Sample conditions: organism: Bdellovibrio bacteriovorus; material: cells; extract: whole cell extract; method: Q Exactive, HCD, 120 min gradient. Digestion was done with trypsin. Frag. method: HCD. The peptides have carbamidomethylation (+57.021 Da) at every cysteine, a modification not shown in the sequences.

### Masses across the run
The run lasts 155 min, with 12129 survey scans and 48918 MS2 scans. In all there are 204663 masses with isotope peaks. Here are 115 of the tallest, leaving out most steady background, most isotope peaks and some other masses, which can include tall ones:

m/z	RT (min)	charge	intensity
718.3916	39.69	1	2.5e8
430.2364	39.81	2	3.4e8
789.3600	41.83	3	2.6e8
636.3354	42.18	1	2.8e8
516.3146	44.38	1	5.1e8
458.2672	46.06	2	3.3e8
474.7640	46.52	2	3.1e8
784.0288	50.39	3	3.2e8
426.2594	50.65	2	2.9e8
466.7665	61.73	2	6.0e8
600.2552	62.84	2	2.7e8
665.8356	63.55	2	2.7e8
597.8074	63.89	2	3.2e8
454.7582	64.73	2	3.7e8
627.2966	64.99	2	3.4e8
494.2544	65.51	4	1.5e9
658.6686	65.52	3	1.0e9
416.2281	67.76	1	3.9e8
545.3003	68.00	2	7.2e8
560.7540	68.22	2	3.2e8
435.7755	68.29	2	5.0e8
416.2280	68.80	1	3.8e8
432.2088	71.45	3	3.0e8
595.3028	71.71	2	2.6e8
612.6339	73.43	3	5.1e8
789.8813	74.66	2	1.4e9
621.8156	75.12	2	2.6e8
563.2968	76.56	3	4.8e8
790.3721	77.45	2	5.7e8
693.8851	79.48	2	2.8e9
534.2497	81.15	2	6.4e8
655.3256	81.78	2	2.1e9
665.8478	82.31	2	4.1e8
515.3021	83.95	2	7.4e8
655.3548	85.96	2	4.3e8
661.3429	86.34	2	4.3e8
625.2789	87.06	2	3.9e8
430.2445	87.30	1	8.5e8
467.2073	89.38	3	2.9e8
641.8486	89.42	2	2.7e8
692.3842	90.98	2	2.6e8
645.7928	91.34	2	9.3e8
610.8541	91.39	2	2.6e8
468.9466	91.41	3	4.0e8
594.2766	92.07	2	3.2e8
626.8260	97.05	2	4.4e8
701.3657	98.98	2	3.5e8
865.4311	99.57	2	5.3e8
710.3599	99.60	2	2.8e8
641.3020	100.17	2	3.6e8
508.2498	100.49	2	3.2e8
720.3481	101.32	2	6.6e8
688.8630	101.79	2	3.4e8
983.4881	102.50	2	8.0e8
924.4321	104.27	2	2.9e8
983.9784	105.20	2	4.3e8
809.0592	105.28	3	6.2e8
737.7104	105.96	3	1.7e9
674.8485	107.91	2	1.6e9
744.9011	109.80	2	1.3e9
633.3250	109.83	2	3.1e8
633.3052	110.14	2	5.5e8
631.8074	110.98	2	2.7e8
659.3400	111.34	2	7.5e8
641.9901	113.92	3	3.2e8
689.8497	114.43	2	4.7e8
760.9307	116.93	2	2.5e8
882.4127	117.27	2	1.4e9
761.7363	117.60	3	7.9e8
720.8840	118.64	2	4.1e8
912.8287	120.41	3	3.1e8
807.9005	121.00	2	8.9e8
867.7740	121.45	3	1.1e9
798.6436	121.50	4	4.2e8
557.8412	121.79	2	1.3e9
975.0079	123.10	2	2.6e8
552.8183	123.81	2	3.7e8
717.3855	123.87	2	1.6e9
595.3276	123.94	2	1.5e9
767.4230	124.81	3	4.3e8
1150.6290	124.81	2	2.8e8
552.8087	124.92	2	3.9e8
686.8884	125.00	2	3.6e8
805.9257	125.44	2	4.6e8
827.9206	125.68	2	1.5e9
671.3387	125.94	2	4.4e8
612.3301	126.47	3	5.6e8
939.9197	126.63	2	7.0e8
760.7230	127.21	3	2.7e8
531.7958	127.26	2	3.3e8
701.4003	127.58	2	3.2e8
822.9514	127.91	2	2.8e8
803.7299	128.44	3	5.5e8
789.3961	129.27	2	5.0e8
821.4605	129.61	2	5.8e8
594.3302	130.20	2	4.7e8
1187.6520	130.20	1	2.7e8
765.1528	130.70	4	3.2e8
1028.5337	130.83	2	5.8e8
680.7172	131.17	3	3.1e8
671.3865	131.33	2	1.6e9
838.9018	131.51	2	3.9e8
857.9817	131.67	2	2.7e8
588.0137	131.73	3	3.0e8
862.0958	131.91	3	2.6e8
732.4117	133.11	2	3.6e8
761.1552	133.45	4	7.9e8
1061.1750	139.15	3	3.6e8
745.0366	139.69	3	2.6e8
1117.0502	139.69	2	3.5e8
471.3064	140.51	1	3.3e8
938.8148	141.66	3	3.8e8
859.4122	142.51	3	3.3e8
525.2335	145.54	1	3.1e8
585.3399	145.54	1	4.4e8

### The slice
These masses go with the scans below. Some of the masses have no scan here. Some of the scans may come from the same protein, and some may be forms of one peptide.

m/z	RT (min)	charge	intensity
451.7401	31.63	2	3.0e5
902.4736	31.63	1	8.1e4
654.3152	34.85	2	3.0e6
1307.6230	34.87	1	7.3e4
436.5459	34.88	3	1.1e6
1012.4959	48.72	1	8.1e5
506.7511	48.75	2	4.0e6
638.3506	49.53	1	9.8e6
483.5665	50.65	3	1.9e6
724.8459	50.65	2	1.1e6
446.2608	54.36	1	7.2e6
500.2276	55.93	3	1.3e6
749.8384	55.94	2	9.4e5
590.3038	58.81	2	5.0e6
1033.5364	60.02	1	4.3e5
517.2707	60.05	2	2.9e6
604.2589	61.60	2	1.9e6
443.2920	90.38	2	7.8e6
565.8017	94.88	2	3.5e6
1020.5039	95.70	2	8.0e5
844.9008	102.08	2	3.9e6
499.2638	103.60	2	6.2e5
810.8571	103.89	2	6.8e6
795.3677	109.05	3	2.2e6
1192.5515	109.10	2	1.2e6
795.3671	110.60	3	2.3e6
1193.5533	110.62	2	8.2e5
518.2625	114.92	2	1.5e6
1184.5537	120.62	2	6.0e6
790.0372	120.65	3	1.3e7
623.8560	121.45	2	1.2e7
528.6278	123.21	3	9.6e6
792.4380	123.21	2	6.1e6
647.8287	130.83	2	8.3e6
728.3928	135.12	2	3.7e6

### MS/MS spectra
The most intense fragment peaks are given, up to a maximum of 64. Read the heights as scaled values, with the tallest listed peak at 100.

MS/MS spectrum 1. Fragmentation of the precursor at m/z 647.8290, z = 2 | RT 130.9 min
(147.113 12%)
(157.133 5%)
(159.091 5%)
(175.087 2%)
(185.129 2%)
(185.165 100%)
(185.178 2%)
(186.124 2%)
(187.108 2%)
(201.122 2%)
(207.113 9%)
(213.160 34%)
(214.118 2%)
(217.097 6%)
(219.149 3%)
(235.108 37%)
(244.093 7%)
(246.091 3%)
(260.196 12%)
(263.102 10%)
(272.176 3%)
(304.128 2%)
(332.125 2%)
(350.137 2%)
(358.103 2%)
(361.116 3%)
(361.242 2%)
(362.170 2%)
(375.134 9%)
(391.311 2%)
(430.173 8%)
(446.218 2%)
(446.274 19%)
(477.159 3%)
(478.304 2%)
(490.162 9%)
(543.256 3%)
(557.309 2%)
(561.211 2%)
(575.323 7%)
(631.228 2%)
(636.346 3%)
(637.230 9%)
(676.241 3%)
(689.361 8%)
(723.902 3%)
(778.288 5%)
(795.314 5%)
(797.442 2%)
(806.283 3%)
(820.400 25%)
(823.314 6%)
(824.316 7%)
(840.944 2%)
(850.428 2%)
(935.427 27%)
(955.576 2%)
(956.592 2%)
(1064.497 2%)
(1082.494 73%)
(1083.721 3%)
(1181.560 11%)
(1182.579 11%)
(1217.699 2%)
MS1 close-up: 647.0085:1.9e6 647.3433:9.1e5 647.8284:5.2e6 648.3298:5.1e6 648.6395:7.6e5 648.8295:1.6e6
Ion assignments: y(1) at 147.11; y(2) at 260.20; y(3) at 446.27; y(4) at 575.32; y(5) at 689.36; y(6) at 820.40; y(7) at 935.43; y(8) at 1082.49; y(9) at 1181.56; b(2) at 213.16; y(4)-H2O at 557.31; y(8)-H2O at 1064.50; a(2) at 185.17; int. FD-CO at 235.11; int. NE at 244.09; int. MN at 246.09; int. FD at 263.10; int. DMN at 361.12; int. VFD at 362.17; int. MNE at 375.13; int. NEW at 430.17; int. DMNE at 490.16; int. NEWL at 543.26; int. MNEW at 561.21; imm W at 159.09
Peptide: IVFDMNEWLK
ID confidence: 99%

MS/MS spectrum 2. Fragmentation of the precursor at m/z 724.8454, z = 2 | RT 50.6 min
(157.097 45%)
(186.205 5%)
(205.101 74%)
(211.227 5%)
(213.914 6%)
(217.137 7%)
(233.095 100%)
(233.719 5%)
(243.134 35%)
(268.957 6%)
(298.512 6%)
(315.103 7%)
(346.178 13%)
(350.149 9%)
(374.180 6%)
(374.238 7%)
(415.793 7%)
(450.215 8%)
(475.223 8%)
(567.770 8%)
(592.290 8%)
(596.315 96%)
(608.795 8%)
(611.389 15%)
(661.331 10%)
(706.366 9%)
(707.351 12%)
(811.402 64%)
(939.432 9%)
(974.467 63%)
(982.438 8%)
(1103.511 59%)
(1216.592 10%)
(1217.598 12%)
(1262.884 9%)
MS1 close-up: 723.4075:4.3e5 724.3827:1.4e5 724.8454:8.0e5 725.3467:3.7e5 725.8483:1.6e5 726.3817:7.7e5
Ion assignments: y(5) at 596.32; y(7) at 811.40; y(8) at 974.47; y(9) at 1103.51; y(10) at 1216.59; y(10)++ at 608.80; b(2) at 233.10; b(3) at 346.18; b(4) at 475.22; y(6)-H2O at 706.37; y(6)-NH3 at 707.35; a(2) at 205.10; int. IE at 243.13; y(10) M+1 at 1217.60
Peptide: TMIEYSQPNTHK
ID confidence: 90%

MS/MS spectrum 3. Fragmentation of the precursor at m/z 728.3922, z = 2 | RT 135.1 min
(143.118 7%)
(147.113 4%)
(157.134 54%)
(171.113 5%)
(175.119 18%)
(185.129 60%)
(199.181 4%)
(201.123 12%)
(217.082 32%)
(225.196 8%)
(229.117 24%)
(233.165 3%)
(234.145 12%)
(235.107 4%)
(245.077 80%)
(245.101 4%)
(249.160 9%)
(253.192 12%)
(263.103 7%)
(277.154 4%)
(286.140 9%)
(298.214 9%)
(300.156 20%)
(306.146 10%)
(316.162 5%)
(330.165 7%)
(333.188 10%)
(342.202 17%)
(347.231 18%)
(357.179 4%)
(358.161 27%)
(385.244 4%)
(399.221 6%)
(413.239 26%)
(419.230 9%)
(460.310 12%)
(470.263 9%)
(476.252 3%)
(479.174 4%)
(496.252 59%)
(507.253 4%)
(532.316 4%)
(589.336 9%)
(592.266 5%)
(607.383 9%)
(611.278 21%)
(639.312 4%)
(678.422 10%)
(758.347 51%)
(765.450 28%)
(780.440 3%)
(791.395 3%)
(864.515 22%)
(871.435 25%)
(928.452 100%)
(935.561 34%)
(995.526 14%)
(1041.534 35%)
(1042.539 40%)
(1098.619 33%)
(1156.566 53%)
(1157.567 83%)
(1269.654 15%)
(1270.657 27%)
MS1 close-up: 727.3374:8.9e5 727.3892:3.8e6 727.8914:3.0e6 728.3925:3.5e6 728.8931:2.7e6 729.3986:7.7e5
Ion assignments: y(1) at 147.11; y(2) at 234.15; y(3) at 347.23; y(4) at 460.31; y(5) at 607.38; y(6) at 678.42; y(7) at 765.45; y(8) at 864.52; y(9) at 935.56; y(10) at 1098.62; b(2) at 245.08; b(3) at 358.16; b(5) at 592.27; a(2) at 217.08; a(3) at 330.17; int. SAF at 306.15; int. SAFI at 419.23
Peptide: DEIYAVSAFILSK
ID confidence: 99%

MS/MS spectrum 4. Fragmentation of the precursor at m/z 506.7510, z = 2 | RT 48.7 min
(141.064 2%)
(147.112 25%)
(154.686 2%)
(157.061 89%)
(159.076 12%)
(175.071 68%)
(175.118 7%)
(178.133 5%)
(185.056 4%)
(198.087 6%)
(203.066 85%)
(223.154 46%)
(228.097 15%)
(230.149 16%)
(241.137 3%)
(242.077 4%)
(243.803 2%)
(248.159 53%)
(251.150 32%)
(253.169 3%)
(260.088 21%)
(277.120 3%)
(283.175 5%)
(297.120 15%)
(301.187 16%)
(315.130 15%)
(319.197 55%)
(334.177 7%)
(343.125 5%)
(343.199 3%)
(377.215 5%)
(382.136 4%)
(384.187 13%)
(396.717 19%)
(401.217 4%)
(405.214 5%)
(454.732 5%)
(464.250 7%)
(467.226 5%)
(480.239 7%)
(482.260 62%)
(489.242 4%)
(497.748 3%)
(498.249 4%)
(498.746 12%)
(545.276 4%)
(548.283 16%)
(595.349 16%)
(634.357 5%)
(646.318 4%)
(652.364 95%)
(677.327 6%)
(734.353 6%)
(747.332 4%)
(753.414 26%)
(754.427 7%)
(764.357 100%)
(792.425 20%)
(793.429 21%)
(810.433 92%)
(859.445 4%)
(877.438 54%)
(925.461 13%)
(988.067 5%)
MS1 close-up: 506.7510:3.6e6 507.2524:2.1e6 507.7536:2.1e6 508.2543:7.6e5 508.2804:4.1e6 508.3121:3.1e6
Ion assignments: y(1) at 147.11; y(2) at 248.16; y(3) at 319.20; y(4) at 482.26; y(5) at 595.35; y(6) at 652.36; y(7) at 753.41; y(7)++ at 377.22; y(8) at 810.43; y(9) at 925.46; b(2) at 203.07; b(3) at 260.09; y(2)-H2O at 230.15; y(3)-H2O at 301.19; y(4)-H2O at 464.25; y(6)-H2O at 634.36; y(8)-H2O at 792.43; y(8)-H2O++ at 396.72; b(2)-H2O at 185.06; b(3)-H2O at 242.08; b(4)-H2O at 343.13; b(8)-H2O at 747.33; a(2) at 175.07; precursor-H2O++ at 497.75; int. GT-H2O at 141.06; int. GT at 159.08; int. GLY at 334.18; int. GLYA at 405.21; precursor-H2O++ M+1 at 498.25; y(8)-H2O M+1 at 793.43
Peptide: SDGTGLYATK
ID confidence: 99%

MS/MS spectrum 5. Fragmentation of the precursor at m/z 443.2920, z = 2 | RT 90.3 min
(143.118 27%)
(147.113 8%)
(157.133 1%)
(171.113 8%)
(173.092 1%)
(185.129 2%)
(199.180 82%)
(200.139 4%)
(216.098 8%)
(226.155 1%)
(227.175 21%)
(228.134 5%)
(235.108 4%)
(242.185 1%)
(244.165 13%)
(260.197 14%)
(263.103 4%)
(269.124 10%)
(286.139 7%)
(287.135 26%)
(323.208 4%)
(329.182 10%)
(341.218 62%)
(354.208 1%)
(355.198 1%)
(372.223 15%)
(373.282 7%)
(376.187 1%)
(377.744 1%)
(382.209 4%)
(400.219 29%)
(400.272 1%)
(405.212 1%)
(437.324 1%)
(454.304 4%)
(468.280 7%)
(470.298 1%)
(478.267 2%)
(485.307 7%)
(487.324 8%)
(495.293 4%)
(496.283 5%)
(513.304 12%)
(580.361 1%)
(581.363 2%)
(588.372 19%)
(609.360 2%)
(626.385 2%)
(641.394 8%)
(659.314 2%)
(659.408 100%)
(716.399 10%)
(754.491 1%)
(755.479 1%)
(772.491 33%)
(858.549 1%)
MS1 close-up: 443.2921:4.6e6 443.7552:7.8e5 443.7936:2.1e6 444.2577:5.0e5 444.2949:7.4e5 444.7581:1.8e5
Ion assignments: y(1) at 147.11; y(2) at 260.20; y(3) at 373.28; y(4) at 487.32; y(4)++ at 244.17; y(5) at 588.37; y(6) at 659.41; y(7) at 772.49; b(2) at 227.18; b(5) at 513.30; b(6) at 626.39; y(2)-H2O at 242.19; y(4)-NH3 at 470.30; y(6)-H2O at 641.39; y(7)-H2O++ at 377.74; b(5)-H2O at 495.29; b(6)-NH3 at 609.36; a(2) at 199.18; a(5) at 485.31; int. LA-CO at 157.13; int. AT at 173.09; int. LA at 185.13; int. NL-CO at 200.14; int. TN at 216.10; int. NL at 228.13; int. ATN-H2O at 269.12; int. ATN at 287.14; int. TNL at 329.18; int. LATN at 400.22
Peptide: LLATNLLK
ID confidence: 99%
Probably co-isolated: GLDFIPPK, charge 2, m/z 443.76; its peaks: b(2) at 171.11; b(3) at 286.14; y(3) at 341.22; y(4) at 454.30; y(6) at 716.40

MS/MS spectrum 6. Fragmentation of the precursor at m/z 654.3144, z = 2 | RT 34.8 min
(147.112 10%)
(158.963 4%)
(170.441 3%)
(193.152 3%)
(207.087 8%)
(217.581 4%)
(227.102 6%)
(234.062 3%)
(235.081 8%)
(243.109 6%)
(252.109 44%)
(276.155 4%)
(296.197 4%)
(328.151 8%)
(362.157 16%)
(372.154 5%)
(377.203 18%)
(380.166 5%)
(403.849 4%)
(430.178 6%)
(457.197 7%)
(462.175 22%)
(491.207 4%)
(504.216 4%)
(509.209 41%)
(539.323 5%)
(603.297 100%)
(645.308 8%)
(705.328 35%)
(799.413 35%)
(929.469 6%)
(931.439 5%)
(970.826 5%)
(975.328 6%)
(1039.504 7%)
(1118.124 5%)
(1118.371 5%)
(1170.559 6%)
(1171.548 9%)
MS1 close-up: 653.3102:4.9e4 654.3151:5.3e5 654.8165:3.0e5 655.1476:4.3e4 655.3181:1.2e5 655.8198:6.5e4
Ion assignments: y(1) at 147.11; y(2) at 276.16; y(3) at 377.20; y(5) at 603.30; y(7) at 799.41; y(10) at 1170.56; b(2) at 252.11; b(3) at 380.17; b(4) at 509.21; b(6) at 705.33; y(9)-NH3 at 1039.50; b(2)-NH3 at 235.08; b(3)-H2O at 362.16; precursor-H2O++ at 645.31; int. EP at 227.10; int. NQ at 243.11; int. PET at 328.15
Peptide: HNQEPVPETEK
ID confidence: 99%

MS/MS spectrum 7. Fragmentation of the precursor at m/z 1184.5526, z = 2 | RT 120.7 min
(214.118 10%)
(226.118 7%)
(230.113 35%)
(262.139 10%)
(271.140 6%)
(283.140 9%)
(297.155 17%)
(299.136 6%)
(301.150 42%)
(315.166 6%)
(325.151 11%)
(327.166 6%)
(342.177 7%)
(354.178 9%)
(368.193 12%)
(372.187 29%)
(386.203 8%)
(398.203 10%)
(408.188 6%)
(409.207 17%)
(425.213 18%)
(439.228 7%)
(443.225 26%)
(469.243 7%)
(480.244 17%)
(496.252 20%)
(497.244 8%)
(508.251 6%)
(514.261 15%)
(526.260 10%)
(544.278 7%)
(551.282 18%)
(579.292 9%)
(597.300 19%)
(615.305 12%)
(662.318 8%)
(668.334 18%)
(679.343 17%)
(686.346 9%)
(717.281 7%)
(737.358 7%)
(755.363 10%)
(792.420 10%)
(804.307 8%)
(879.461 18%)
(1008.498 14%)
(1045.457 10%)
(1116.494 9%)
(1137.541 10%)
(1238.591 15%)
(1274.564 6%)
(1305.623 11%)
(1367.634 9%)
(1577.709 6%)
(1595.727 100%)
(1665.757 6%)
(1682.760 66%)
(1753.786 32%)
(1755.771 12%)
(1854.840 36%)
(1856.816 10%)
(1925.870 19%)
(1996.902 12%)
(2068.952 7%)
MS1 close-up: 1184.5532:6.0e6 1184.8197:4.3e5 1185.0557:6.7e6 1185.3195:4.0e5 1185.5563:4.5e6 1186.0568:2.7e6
Ion assignments: y(2) at 262.14; y(3) at 409.21; y(4) at 480.24; y(5) at 551.28; y(6) at 679.34; y(7) at 792.42; y(8) at 879.46; y(9) at 1008.50; y(10) at 1137.54; y(11) at 1238.59; y(12) at 1367.63; y(14) at 1595.73; y(15) at 1682.76; y(16) at 1753.79; y(17) at 1854.84; y(18) at 1925.87; y(19) at 1996.90; b(2) at 230.11; b(3) at 301.15; b(4) at 372.19; b(5) at 443.23; b(6) at 514.26; b(7) at 615.31; b(8) at 686.35; y(6)-NH3 at 662.32; y(14)-H2O at 1577.71; b(3)-H2O at 283.14; b(4)-H2O at 354.18; b(5)-H2O at 425.21; b(6)-H2O at 496.25; b(7)-H2O at 597.30; b(8)-H2O at 668.33; b(9)-H2O at 755.36; int. AAA at 214.12; int. QAA at 271.14; int. AAAT at 315.17; int. QAAA at 342.18
Peptide: TQAAAATASPMETEESLQAAFDK
ID confidence: 99%

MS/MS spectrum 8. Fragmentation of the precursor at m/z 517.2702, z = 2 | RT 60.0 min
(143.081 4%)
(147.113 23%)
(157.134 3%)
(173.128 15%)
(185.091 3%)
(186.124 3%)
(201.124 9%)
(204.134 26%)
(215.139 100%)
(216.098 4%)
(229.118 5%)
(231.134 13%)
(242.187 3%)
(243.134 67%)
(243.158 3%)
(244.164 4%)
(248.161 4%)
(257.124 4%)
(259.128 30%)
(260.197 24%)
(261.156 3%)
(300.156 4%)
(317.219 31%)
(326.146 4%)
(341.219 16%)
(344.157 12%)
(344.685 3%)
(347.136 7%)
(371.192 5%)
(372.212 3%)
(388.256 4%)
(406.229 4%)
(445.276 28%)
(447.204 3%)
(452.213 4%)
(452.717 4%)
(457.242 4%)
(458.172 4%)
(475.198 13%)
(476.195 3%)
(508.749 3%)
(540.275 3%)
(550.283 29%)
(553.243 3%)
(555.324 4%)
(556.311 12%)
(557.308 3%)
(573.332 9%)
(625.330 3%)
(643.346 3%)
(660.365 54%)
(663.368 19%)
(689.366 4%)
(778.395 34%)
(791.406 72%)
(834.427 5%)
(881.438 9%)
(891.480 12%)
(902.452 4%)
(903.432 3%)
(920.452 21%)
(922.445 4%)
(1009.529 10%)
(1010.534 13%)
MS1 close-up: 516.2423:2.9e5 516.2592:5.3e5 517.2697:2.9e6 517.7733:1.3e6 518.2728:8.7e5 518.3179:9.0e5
Ion assignments: y(1) at 147.11; y(2) at 204.13; y(3) at 317.22; y(4) at 388.26; y(5) at 445.28; y(6) at 573.33; y(7) at 660.37; y(8) at 791.41; y(9) at 920.45; b(2) at 243.13; y(2)-H2O at 186.12; y(6)-NH3 at 556.31; y(7)-NH3 at 643.35; y(9)-NH3 at 903.43; y(9)-NH3++ at 452.21; a(2) at 215.14; int. SQ at 216.10; int. QGA at 257.12; int. SQGA at 344.16; int. MSQ at 347.14
Peptide: LEMSQGAIGK
ID confidence: 99%
Probably co-isolated: AALDLGSGTTK, charge 2, m/z 517.28; its peaks: b(2) at 143.08; y(2) at 248.16; b(4) at 371.19; y(4) at 406.23; y(6) at 550.28; y(7) at 663.37; y(8) at 778.40; y(9) at 891.48

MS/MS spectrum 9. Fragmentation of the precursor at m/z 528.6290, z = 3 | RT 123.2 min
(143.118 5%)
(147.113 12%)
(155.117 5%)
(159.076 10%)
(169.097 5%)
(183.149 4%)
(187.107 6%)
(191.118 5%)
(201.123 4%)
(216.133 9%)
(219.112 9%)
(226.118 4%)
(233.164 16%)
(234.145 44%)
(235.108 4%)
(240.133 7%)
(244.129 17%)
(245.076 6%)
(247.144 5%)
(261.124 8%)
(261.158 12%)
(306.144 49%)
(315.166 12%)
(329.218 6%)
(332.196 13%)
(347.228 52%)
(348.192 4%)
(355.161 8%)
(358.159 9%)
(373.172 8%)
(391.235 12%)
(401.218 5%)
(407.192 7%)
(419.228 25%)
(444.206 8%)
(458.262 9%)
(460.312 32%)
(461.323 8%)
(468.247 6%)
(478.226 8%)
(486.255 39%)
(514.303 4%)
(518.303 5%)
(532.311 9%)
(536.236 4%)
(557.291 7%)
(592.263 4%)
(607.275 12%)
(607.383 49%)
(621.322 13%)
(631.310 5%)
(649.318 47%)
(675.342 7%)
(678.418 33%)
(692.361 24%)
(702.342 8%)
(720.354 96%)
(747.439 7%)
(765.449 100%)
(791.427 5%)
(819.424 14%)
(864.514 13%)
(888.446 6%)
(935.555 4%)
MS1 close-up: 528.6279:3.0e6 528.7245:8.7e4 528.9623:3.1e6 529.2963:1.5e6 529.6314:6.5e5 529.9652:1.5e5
Relative to scan 3, the neutral mass is about 128.10 Da heavier. Shared peaks include that scan's y(2), y(3), y(4), y(5), y(6), y(7), y(8) and y(9). Shifted by that mass: that scan's b(2) to 373.17 (b(3) here), b(3) to 486.26 (b(4) here), b(5) to 720.35 (b(6) here).
Ion assignments: y(1) at 147.11; y(2) at 234.15; y(3) at 347.23; y(4) at 460.31; y(5) at 607.38; y(6) at 678.42; y(7) at 765.45; y(8) at 864.51; y(9) at 935.56; b(2) at 244.13; b(3) at 373.17; b(4) at 486.26; b(5) at 649.32; b(6) at 720.35; b(7) at 819.42; y(3)-H2O at 329.22; y(7)-H2O at 747.44; b(2)-H2O at 226.12; b(3)-H2O at 355.16; b(4)-H2O at 468.25; b(5)-H2O at 631.31; b(6)-H2O at 702.34; b(8)-H2O at 888.45; a(2) at 216.13; a(4) at 458.26; a(5) at 621.32; a(6) at 692.36; a(7) at 791.43; int. SA at 159.08; int. VS-H2O at 169.10; int. VS at 187.11; int. AF-CO at 191.12; int. LS at 201.12; int. AF at 219.11; int. FI-CO at 233.16; int. YA at 235.11; int. DE at 245.08; int. FI at 261.16; int. SAF at 306.14; int. AFI at 332.20; int. IYA at 348.19; int. DEI at 358.16; int. SAFI at 419.23
Peptide: KDEIYAVSAFILSK
ID confidence: 99%

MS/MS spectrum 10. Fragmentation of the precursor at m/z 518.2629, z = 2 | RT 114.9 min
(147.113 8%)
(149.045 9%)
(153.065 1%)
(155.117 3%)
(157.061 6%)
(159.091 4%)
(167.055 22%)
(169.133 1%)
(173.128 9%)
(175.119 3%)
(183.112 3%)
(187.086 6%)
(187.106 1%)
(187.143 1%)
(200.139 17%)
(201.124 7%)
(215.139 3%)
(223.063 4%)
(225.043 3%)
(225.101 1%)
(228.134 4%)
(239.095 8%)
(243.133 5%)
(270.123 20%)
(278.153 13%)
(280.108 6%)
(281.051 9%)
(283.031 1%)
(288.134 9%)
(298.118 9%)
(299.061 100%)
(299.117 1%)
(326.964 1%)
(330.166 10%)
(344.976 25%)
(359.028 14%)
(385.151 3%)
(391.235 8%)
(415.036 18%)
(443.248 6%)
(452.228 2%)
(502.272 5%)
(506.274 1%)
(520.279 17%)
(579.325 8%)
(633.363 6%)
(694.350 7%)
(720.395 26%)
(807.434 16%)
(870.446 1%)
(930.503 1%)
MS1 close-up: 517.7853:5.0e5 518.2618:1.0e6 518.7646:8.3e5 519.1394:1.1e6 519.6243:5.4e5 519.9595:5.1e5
Ion assignments: y(1) at 147.11; y(2) at 278.15; y(3) at 391.24; y(4) at 520.28; y(5) at 633.36; y(6) at 720.40; y(4)-H2O at 502.27; b(2)-H2O at 298.12; b(3)-H2O at 385.15; a(2) at 288.13; int. SIE at 330.17; int. SIEL at 443.25; imm W at 159.09
Peptide: EWSIELMK
ID confidence: 99%

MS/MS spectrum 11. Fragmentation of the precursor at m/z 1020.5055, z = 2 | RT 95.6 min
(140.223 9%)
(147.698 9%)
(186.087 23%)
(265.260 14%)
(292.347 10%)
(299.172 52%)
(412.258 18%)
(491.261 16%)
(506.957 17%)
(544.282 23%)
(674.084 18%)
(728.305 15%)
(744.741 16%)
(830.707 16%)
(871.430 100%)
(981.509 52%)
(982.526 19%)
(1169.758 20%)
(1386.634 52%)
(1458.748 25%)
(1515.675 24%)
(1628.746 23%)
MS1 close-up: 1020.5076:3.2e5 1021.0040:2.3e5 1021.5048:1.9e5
Ion assignments: y(7) at 871.43; y(12) at 1386.63; y(13) at 1515.68; y(14) at 1628.75; b(2) at 186.09; b(3) at 299.17; b(4) at 412.26
Peptide: ANLLLEDQNGTPQEDINR
ID confidence: 90%

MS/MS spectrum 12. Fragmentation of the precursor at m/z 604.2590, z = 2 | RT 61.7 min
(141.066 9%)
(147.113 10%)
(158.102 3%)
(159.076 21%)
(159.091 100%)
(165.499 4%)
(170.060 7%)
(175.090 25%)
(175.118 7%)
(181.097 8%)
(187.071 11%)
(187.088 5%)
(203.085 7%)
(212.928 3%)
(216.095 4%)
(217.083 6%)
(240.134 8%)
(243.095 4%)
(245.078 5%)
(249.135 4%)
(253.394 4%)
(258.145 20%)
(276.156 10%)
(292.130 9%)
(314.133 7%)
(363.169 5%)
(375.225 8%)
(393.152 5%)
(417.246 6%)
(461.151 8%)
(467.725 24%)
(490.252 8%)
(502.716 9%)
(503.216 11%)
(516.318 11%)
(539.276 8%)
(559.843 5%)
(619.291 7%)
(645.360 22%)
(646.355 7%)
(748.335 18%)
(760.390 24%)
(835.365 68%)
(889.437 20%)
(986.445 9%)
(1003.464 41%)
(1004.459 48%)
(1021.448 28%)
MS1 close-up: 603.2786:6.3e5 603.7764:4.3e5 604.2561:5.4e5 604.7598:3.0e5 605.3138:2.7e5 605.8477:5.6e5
Ion assignments: y(1) at 147.11; y(2) at 276.16; y(3) at 375.23; y(4) at 490.25; y(5) at 619.29; y(6) at 748.34; y(7) at 835.37; y(8) at 1021.45; b(2) at 187.07; y(2)-H2O at 258.15; y(8)-NH3++ at 502.72; a(2) at 159.08; int. SE at 217.08; int. ED at 245.08; int. SEED at 461.15; imm W at 159.09; y(8)-NH3++ M+1 at 503.22
Peptide: GEWSEEDVEK
ID confidence: 99%
Probably co-isolated: AMNEDEVIER, charge 2, m/z 603.28; its peaks: y(1) at 175.12; b(2) at 203.09; y(3) at 417.25; y(4) at 516.32; y(5) at 645.36; y(8) at 1003.46

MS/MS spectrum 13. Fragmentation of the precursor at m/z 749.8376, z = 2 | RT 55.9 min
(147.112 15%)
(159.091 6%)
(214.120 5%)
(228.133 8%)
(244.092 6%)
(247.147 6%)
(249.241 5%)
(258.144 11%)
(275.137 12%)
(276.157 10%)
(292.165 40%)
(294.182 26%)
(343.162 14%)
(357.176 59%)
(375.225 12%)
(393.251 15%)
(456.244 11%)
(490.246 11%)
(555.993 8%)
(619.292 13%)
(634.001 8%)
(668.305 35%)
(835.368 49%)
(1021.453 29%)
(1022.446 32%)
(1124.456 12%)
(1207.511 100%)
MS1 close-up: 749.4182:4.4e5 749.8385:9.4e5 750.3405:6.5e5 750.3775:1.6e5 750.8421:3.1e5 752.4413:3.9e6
Relative to scan 12, this peptide measures about 291.16 Da heavier. The peaks in common include scan 12's y(1), y(2), y(3), y(4), y(5), y(7) and y(8).
Ion assignments: y(1) at 147.11; y(2) at 276.16; y(3) at 375.23; y(4) at 490.25; y(5) at 619.29; y(7) at 835.37; y(8) at 1021.45; y(10) at 1207.51; y(11)++ at 668.31; b(2) at 292.17; b(9) at 1124.46; y(2)-H2O at 258.14; b(2)-NH3 at 275.14; imm W at 159.09
Peptide: YKGEWSEEDVEK
ID confidence: 99%

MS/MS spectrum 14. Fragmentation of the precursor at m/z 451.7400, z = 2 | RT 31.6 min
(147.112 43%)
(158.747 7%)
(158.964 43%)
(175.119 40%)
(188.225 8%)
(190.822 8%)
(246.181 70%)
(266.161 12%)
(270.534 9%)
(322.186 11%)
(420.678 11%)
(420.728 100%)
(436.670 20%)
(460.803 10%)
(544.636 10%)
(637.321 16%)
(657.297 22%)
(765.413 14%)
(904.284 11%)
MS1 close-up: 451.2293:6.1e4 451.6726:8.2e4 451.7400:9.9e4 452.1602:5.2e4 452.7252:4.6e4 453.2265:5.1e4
Ion assignments: y(1) at 147.11; y(2) at 246.18; y(5) at 637.32; y(6) at 765.41; b(2) at 266.16; b(5) at 657.30
Peptide: HKFEDVK
ID confidence: 99%

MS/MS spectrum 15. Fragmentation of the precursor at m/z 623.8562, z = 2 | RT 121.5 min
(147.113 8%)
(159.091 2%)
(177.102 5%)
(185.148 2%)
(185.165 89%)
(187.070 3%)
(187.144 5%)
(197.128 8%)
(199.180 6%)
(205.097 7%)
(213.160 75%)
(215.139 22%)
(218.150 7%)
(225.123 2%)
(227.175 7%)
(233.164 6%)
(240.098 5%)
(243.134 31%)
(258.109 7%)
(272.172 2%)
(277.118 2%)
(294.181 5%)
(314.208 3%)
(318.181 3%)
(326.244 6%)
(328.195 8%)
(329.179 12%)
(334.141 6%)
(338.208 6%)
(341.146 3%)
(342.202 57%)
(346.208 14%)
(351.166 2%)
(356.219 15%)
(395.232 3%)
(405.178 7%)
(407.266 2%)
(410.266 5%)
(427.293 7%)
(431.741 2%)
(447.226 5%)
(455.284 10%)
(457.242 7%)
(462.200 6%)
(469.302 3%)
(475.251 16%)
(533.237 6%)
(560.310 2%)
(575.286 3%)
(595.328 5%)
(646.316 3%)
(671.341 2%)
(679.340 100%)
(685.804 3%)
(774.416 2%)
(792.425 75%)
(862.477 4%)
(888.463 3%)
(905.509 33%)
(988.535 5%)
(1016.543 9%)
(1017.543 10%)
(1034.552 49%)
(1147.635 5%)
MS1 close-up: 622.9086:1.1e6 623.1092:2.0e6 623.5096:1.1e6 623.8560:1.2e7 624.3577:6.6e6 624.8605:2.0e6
Ion assignments: y(1) at 147.11; y(2) at 218.15; y(3) at 346.21; y(4) at 475.25; y(6) at 679.34; y(7) at 792.43; y(8) at 905.51; y(9) at 1034.55; y(10) at 1147.64; b(2) at 213.16; b(3) at 342.20; b(4) at 455.28; y(3)-H2O at 328.20; y(3)-NH3 at 329.18; y(4)-H2O at 457.24; y(7)-H2O at 774.42; y(9)-H2O at 1016.54; a(2) at 185.17; a(3) at 314.21; a(4) at 427.29; int. GF-CO at 177.10; int. IL-CO at 199.18; int. GF at 205.10; int. LE-CO at 215.14; int. LE-H2O at 225.12; int. IL at 227.18; int. EQ-H2O at 240.10; int. LE at 243.13; int. EQ at 258.11; int. FE at 277.12; int. LGF at 318.18; int. GFE at 334.14; int. LEI-H2O at 338.21; int. LEI at 356.22; int. FEQ at 405.18; int. LGFE at 447.23; int. GFEQ at 462.20; int. LEIL at 469.30; y(9)-H2O M+1 at 1017.54
Peptide: VLEILGFEQAK
ID confidence: 99%

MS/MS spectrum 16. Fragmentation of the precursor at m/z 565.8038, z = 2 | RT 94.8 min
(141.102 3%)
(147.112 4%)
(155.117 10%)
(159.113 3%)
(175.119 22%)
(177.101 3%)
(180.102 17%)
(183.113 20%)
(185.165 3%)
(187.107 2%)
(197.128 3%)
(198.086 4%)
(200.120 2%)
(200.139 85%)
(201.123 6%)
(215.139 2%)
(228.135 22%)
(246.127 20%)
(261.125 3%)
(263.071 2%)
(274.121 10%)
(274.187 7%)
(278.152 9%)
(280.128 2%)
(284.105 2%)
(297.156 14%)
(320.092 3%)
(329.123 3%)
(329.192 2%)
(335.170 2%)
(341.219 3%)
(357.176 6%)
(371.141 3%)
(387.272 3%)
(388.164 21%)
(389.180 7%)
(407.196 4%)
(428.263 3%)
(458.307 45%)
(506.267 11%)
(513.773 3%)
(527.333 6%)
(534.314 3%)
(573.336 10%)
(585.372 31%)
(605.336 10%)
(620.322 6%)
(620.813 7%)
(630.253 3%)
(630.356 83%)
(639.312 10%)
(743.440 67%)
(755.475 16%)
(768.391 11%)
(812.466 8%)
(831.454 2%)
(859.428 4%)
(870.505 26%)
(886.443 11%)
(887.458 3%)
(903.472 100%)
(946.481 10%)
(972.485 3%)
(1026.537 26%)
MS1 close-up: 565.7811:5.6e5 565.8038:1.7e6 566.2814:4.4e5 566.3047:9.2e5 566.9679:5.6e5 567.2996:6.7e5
Ion assignments: y(1) at 175.12; y(2) at 274.19; y(3) at 387.27; y(4) at 458.31; y(5) at 573.34; y(6) at 630.36; y(7) at 743.44; y(8) at 903.47; b(2) at 228.14; b(3) at 388.16; y(8)-NH3 at 886.44; b(3)-NH3 at 371.14; a(2) at 200.14; int. LC-CO at 246.13; int. LC at 274.12; int. LGDA at 357.18
Peptide: NLCLGDAIVR
ID confidence: 99%

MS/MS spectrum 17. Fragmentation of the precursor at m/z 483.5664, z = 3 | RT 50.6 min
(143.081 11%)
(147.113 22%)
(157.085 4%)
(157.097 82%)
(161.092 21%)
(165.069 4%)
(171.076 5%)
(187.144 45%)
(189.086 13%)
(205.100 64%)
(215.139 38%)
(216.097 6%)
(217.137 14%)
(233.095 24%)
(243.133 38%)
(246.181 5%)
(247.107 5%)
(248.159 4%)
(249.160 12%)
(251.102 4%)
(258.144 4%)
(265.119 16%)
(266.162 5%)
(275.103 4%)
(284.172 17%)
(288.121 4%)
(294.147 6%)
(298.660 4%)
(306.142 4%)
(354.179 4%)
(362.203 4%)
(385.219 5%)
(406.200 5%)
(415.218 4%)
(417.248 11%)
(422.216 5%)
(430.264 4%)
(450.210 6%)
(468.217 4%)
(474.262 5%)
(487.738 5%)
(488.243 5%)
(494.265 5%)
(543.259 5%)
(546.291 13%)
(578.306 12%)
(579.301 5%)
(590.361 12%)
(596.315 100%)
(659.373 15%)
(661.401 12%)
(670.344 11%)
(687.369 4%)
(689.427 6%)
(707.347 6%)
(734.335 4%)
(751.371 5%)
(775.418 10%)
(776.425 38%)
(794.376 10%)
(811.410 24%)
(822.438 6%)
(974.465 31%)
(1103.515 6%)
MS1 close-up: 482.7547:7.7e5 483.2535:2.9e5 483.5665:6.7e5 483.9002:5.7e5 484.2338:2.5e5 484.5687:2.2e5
Same neutral mass as scan 2, at another charge and at about the same time. Recurring here: that scan's b(2), y(5), y(7), y(8) and y(9).
Ion assignments: y(1) at 147.11; y(2) at 284.17; y(3) at 385.22; y(5) at 596.32; y(5)++ at 298.66; y(7) at 811.41; y(7)++ at 406.20; y(8) at 974.47; y(8)++ at 487.74; y(9) at 1103.52; b(2) at 233.10; y(2)-H2O at 266.16; y(5)-H2O at 578.31; y(6)-NH3 at 707.35; y(6)-NH3++ at 354.18; y(7)-NH3 at 794.38; y(9)-H2O++ at 543.26; a(2) at 205.10; int. PNTH at 450.21; y(8)++ M+1 at 488.24
Peptide: TMIEYSQPNTHK
ID confidence: 99%

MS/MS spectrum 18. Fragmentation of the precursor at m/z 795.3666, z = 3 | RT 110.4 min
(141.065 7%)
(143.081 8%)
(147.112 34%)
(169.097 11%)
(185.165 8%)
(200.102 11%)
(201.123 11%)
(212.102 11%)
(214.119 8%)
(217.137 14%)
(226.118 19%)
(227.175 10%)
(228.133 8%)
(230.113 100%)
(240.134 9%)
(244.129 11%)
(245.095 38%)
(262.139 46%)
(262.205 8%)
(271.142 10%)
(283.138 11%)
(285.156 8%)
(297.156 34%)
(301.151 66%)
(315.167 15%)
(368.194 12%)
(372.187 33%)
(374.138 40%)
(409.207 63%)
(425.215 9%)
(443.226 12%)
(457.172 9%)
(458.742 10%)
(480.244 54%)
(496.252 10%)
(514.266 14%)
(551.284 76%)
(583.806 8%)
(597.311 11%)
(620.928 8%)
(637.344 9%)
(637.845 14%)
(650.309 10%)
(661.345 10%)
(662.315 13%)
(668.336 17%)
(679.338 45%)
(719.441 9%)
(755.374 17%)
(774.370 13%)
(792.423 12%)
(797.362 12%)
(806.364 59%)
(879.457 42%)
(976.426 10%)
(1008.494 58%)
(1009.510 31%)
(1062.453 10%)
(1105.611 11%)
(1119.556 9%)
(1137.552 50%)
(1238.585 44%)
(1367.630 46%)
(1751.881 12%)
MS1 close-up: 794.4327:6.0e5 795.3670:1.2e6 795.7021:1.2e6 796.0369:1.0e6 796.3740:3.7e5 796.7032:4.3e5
Relative to scan 7, this peptide measures about 15.99 Da heavier. Recurring here: that scan's y(5), y(6), y(7), y(8), y(9), y(10), y(11) and y(12).
Ion assignments: y(1) at 147.11; y(2) at 262.14; y(3) at 409.21; y(4) at 480.24; y(5) at 551.28; y(6) at 679.34; y(7) at 792.42; y(8) at 879.46; y(9) at 1008.49; y(10) at 1137.55; y(11) at 1238.59; y(12) at 1367.63; y(14)++ at 806.36; b(2) at 230.11; b(3) at 301.15; b(4) at 372.19; b(5) at 443.23; b(6) at 514.27; y(2)-H2O at 244.13; y(6)-NH3 at 662.32; y(14)-H2O++ at 797.36; b(2)-H2O at 212.10; b(3)-H2O at 283.14; b(5)-H2O at 425.22; b(6)-H2O at 496.25; b(8)-H2O at 668.34; b(9)-H2O at 755.37; int. AA at 143.08; int. QA at 200.10; int. SL at 201.12; int. AAA at 214.12; int. PM[Oxidation] at 245.10; int. QAA at 271.14; int. AAAA at 285.16; int. AAAT at 315.17; int. PM[Oxidation]E at 374.14
Peptide: TQAAAATASPM[Oxidation]ETEESLQAAFDK
ID confidence: 99%

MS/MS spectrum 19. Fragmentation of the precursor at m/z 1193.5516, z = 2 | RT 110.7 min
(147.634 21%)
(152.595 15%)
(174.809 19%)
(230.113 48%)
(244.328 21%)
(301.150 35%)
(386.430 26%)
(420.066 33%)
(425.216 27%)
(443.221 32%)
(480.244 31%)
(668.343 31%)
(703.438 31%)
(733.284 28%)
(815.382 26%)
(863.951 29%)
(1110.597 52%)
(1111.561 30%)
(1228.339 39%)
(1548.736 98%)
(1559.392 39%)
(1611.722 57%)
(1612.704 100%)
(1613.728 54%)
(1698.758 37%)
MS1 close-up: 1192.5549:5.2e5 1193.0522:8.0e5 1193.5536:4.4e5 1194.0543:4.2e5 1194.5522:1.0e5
Ion assignments: y(4) at 480.24; y(14) at 1611.72; y(15) at 1698.76; b(2) at 230.11; b(3) at 301.15; b(5) at 443.22; b(5)-H2O at 425.22; b(8)-H2O at 668.34
Peptide: TQAAAATASPM[Oxidation]ETEESLQAAFDK at M+2
ID confidence: 90%

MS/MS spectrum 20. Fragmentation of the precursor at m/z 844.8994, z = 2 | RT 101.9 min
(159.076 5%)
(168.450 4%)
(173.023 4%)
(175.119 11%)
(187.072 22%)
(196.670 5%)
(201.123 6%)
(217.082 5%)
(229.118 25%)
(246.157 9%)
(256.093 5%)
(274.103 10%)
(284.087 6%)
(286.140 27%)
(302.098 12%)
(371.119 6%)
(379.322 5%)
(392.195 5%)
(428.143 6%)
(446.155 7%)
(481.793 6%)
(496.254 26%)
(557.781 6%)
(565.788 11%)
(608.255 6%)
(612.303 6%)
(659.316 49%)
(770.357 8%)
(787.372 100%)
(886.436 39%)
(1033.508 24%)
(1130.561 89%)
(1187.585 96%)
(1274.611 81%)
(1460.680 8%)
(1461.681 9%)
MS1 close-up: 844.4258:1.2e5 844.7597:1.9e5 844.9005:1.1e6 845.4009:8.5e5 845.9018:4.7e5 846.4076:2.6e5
Ion assignments: y(1) at 175.12; y(2) at 246.16; y(4) at 496.25; y(5) at 659.32; y(6) at 787.37; y(7) at 886.44; y(8) at 1033.51; y(9) at 1130.56; y(9)++ at 565.79; y(10) at 1187.59; y(11) at 1274.61; y(13) at 1460.68; b(2) at 229.12; b(3) at 286.14; y(3)-NH3 at 392.20; a(2) at 201.12; int. GE-CO at 159.08; int. GE at 187.07; int. ES at 217.08; int. GES-H2O at 256.09; int. GES at 274.10; int. DGE-H2O at 284.09; int. DGE at 302.10; y(13) M+1 at 1461.68
Peptide: LDGESGPFVQYSYAR
ID confidence: 99%

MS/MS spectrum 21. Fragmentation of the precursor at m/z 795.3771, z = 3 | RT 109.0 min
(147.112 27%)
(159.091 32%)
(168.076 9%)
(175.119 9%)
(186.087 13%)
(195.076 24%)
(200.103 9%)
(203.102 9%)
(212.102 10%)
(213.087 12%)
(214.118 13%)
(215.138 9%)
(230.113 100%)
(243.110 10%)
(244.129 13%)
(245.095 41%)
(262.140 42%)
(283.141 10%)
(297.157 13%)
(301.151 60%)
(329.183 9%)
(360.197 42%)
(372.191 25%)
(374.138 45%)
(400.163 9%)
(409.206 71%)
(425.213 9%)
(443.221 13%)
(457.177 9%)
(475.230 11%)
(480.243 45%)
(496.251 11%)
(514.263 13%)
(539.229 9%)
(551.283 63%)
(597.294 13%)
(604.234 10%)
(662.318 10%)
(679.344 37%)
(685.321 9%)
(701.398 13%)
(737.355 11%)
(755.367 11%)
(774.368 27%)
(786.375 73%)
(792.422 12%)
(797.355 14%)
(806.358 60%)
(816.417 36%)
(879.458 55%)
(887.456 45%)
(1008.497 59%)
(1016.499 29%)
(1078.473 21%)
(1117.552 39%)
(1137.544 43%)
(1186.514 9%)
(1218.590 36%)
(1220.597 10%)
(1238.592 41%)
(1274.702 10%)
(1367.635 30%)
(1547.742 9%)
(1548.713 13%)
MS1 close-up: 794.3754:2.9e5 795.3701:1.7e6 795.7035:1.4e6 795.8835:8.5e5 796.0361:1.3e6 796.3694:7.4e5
Same precursor as scan 18. Shared peaks include that scan's y(6), y(7), y(8), y(9), y(10), y(11), y(12) and y(14)++.
Ion assignments: y(1) at 147.11; y(2) at 262.14; y(3) at 409.21; y(4) at 480.24; y(5) at 551.28; y(6) at 679.34; y(7) at 792.42; y(8) at 879.46; y(9) at 1008.50; y(10) at 1137.54; y(11) at 1238.59; y(12) at 1367.64; y(14)++ at 806.36; b(2) at 230.11; b(3) at 301.15; b(4) at 372.19; b(5) at 443.22; b(6) at 514.26; y(2)-H2O at 244.13; y(6)-NH3 at 662.32; y(11)-H2O at 1220.60; y(14)-CH4SO++ at 774.37; y(14)-H2O++ at 797.36; b(2)-H2O at 212.10; b(2)-NH3 at 213.09; b(3)-H2O at 283.14; b(5)-H2O at 425.21; b(6)-H2O at 496.25; b(7)-H2O at 597.29; b(9)-H2O at 755.37; int. QA at 200.10; int. AAA at 214.12; int. PM[Oxidation] at 245.10; int. SLQ at 329.18; int. PM[Oxidation]E at 374.14
Peptide: TQAAAATASPM[Oxidation]ETEESLQAAFDK
ID confidence: 90%

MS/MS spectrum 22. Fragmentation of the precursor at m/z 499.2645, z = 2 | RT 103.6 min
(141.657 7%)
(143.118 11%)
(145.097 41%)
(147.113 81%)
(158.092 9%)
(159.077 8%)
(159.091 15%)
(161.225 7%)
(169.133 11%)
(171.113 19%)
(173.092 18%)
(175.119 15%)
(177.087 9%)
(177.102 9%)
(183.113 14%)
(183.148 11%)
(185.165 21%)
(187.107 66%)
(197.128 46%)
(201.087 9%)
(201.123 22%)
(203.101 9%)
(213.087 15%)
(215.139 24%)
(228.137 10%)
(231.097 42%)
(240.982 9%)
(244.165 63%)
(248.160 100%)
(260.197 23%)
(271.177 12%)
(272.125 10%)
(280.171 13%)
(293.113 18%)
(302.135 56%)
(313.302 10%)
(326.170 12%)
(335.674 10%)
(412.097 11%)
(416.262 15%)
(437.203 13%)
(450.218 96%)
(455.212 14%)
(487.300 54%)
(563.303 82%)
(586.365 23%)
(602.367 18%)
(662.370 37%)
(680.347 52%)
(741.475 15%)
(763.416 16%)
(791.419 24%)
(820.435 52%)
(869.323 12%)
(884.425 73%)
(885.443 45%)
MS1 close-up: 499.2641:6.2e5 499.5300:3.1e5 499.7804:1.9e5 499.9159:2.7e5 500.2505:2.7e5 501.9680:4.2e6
Ion assignments: y(1) at 147.11; y(2) at 260.20; y(5) at 680.35; b(2) at 171.11; y(6)-CH4SO at 763.42; y(7)-CH4SO at 820.44; a(2) at 143.12
Peptide: LGFCM[Oxidation]LLK
ID confidence: 99%

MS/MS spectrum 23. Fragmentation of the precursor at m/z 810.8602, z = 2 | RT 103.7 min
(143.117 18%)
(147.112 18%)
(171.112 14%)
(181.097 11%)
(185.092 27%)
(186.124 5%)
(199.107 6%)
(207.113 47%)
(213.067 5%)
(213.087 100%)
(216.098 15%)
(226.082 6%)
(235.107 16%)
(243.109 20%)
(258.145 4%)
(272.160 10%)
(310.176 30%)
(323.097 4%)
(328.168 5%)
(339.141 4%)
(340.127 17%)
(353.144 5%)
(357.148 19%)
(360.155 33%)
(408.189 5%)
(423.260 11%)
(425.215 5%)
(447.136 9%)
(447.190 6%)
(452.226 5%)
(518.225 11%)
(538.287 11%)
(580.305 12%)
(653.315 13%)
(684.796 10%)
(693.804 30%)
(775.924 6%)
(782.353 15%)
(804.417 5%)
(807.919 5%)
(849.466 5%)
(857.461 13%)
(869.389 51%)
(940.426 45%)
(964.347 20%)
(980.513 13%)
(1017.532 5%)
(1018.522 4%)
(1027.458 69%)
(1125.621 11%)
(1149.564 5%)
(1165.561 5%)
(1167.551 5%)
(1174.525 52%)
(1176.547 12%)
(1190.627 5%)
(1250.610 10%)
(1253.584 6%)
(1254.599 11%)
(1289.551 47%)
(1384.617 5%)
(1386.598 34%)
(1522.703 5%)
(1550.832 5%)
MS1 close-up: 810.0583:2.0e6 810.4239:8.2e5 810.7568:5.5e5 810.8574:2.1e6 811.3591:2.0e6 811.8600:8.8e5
Ion assignments: y(1) at 147.11; y(2) at 310.18; y(3) at 423.26; y(4) at 538.29; y(5) at 653.32; y(6) at 782.35; y(7) at 869.39; y(8) at 940.43; y(9) at 1027.46; y(10) at 1174.53; y(11) at 1289.55; y(12) at 1386.60; y(12)++ at 693.80; b(2) at 235.11; b(4) at 447.19; y(12)-H2O++ at 684.80; a(2) at 207.11; int. PD-CO at 185.09; int. PD at 213.09; int. PDF at 360.16; int. SEDD at 447.14; int. PDFSA at 518.23
Peptide: AYPDFSASEDDIYK
ID confidence: 99%

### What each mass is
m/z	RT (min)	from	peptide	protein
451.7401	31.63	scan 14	HKFEDVK	argS
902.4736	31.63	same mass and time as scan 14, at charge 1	HKFEDVK	argS
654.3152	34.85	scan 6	HNQEPVPETEK	argS
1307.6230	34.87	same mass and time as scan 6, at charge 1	HNQEPVPETEK	argS
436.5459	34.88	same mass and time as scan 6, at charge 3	HNQEPVPETEK	argS
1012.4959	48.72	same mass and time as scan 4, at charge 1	SDGTGLYATK	argS
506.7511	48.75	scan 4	SDGTGLYATK	argS
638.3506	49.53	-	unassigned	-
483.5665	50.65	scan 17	TMIEYSQPNTHK	argS
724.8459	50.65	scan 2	TMIEYSQPNTHK	argS
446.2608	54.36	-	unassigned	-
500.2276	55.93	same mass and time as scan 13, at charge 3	YKGEWSEEDVEK	argS
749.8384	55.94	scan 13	YKGEWSEEDVEK	argS
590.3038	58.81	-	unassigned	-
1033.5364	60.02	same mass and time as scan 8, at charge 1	LEMSQGAIGK	argS
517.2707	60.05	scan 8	LEMSQGAIGK	argS
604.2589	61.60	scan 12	GEWSEEDVEK	argS
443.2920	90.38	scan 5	LLATNLLK	argS
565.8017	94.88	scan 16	NLCLGDAIVR	argS
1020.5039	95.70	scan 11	ANLLLEDQNGTPQEDINR	argS
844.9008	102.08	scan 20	LDGESGPFVQYSYAR	argS
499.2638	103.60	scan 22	LGFCM[Oxidation]LLK	argS
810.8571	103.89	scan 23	AYPDFSASEDDIYK	argS
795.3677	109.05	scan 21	TQAAAATASPM[Oxidation]ETEESLQAAFDK	fixP
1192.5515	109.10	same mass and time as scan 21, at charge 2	TQAAAATASPM[Oxidation]ETEESLQAAFDK	fixP
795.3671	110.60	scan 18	TQAAAATASPM[Oxidation]ETEESLQAAFDK	fixP
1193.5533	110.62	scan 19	TQAAAATASPM[Oxidation]ETEESLQAAFDK at M+2	fixP
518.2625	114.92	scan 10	EWSIELMK	argS
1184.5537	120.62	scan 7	TQAAAATASPMETEESLQAAFDK	fixP
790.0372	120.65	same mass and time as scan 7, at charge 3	TQAAAATASPMETEESLQAAFDK	fixP
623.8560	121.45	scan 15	VLEILGFEQAK	argS
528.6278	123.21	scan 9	KDEIYAVSAFILSK	fixP
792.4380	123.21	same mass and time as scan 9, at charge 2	KDEIYAVSAFILSK	fixP
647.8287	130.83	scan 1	IVFDMNEWLK	argS
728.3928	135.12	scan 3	DEIYAVSAFILSK	fixP

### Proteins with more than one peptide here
- Scans 1, 2, 4, 5, 6, 8, 10, 11, 12, 13, 14, 15, 16, 17, 20, 22 and 23: 16 peptides of Arginine--tRNA ligase (argS, Q6MLI2). These scans cover residues 9-16, 22-35, 120-131, 140-149, 181-191, 202-219, 245-252, 288-297, 304-321, 328-334, 356-366, 412-423 and 446-470 of its 580 residues.
- Scans 3, 7, 9, 18, 19 and 21: 3 peptides of Cytochrome-c oxidase fixP chain (fixP, Q6MK03). These scans cover residues 65-87 and 155-168 of its 185 residues.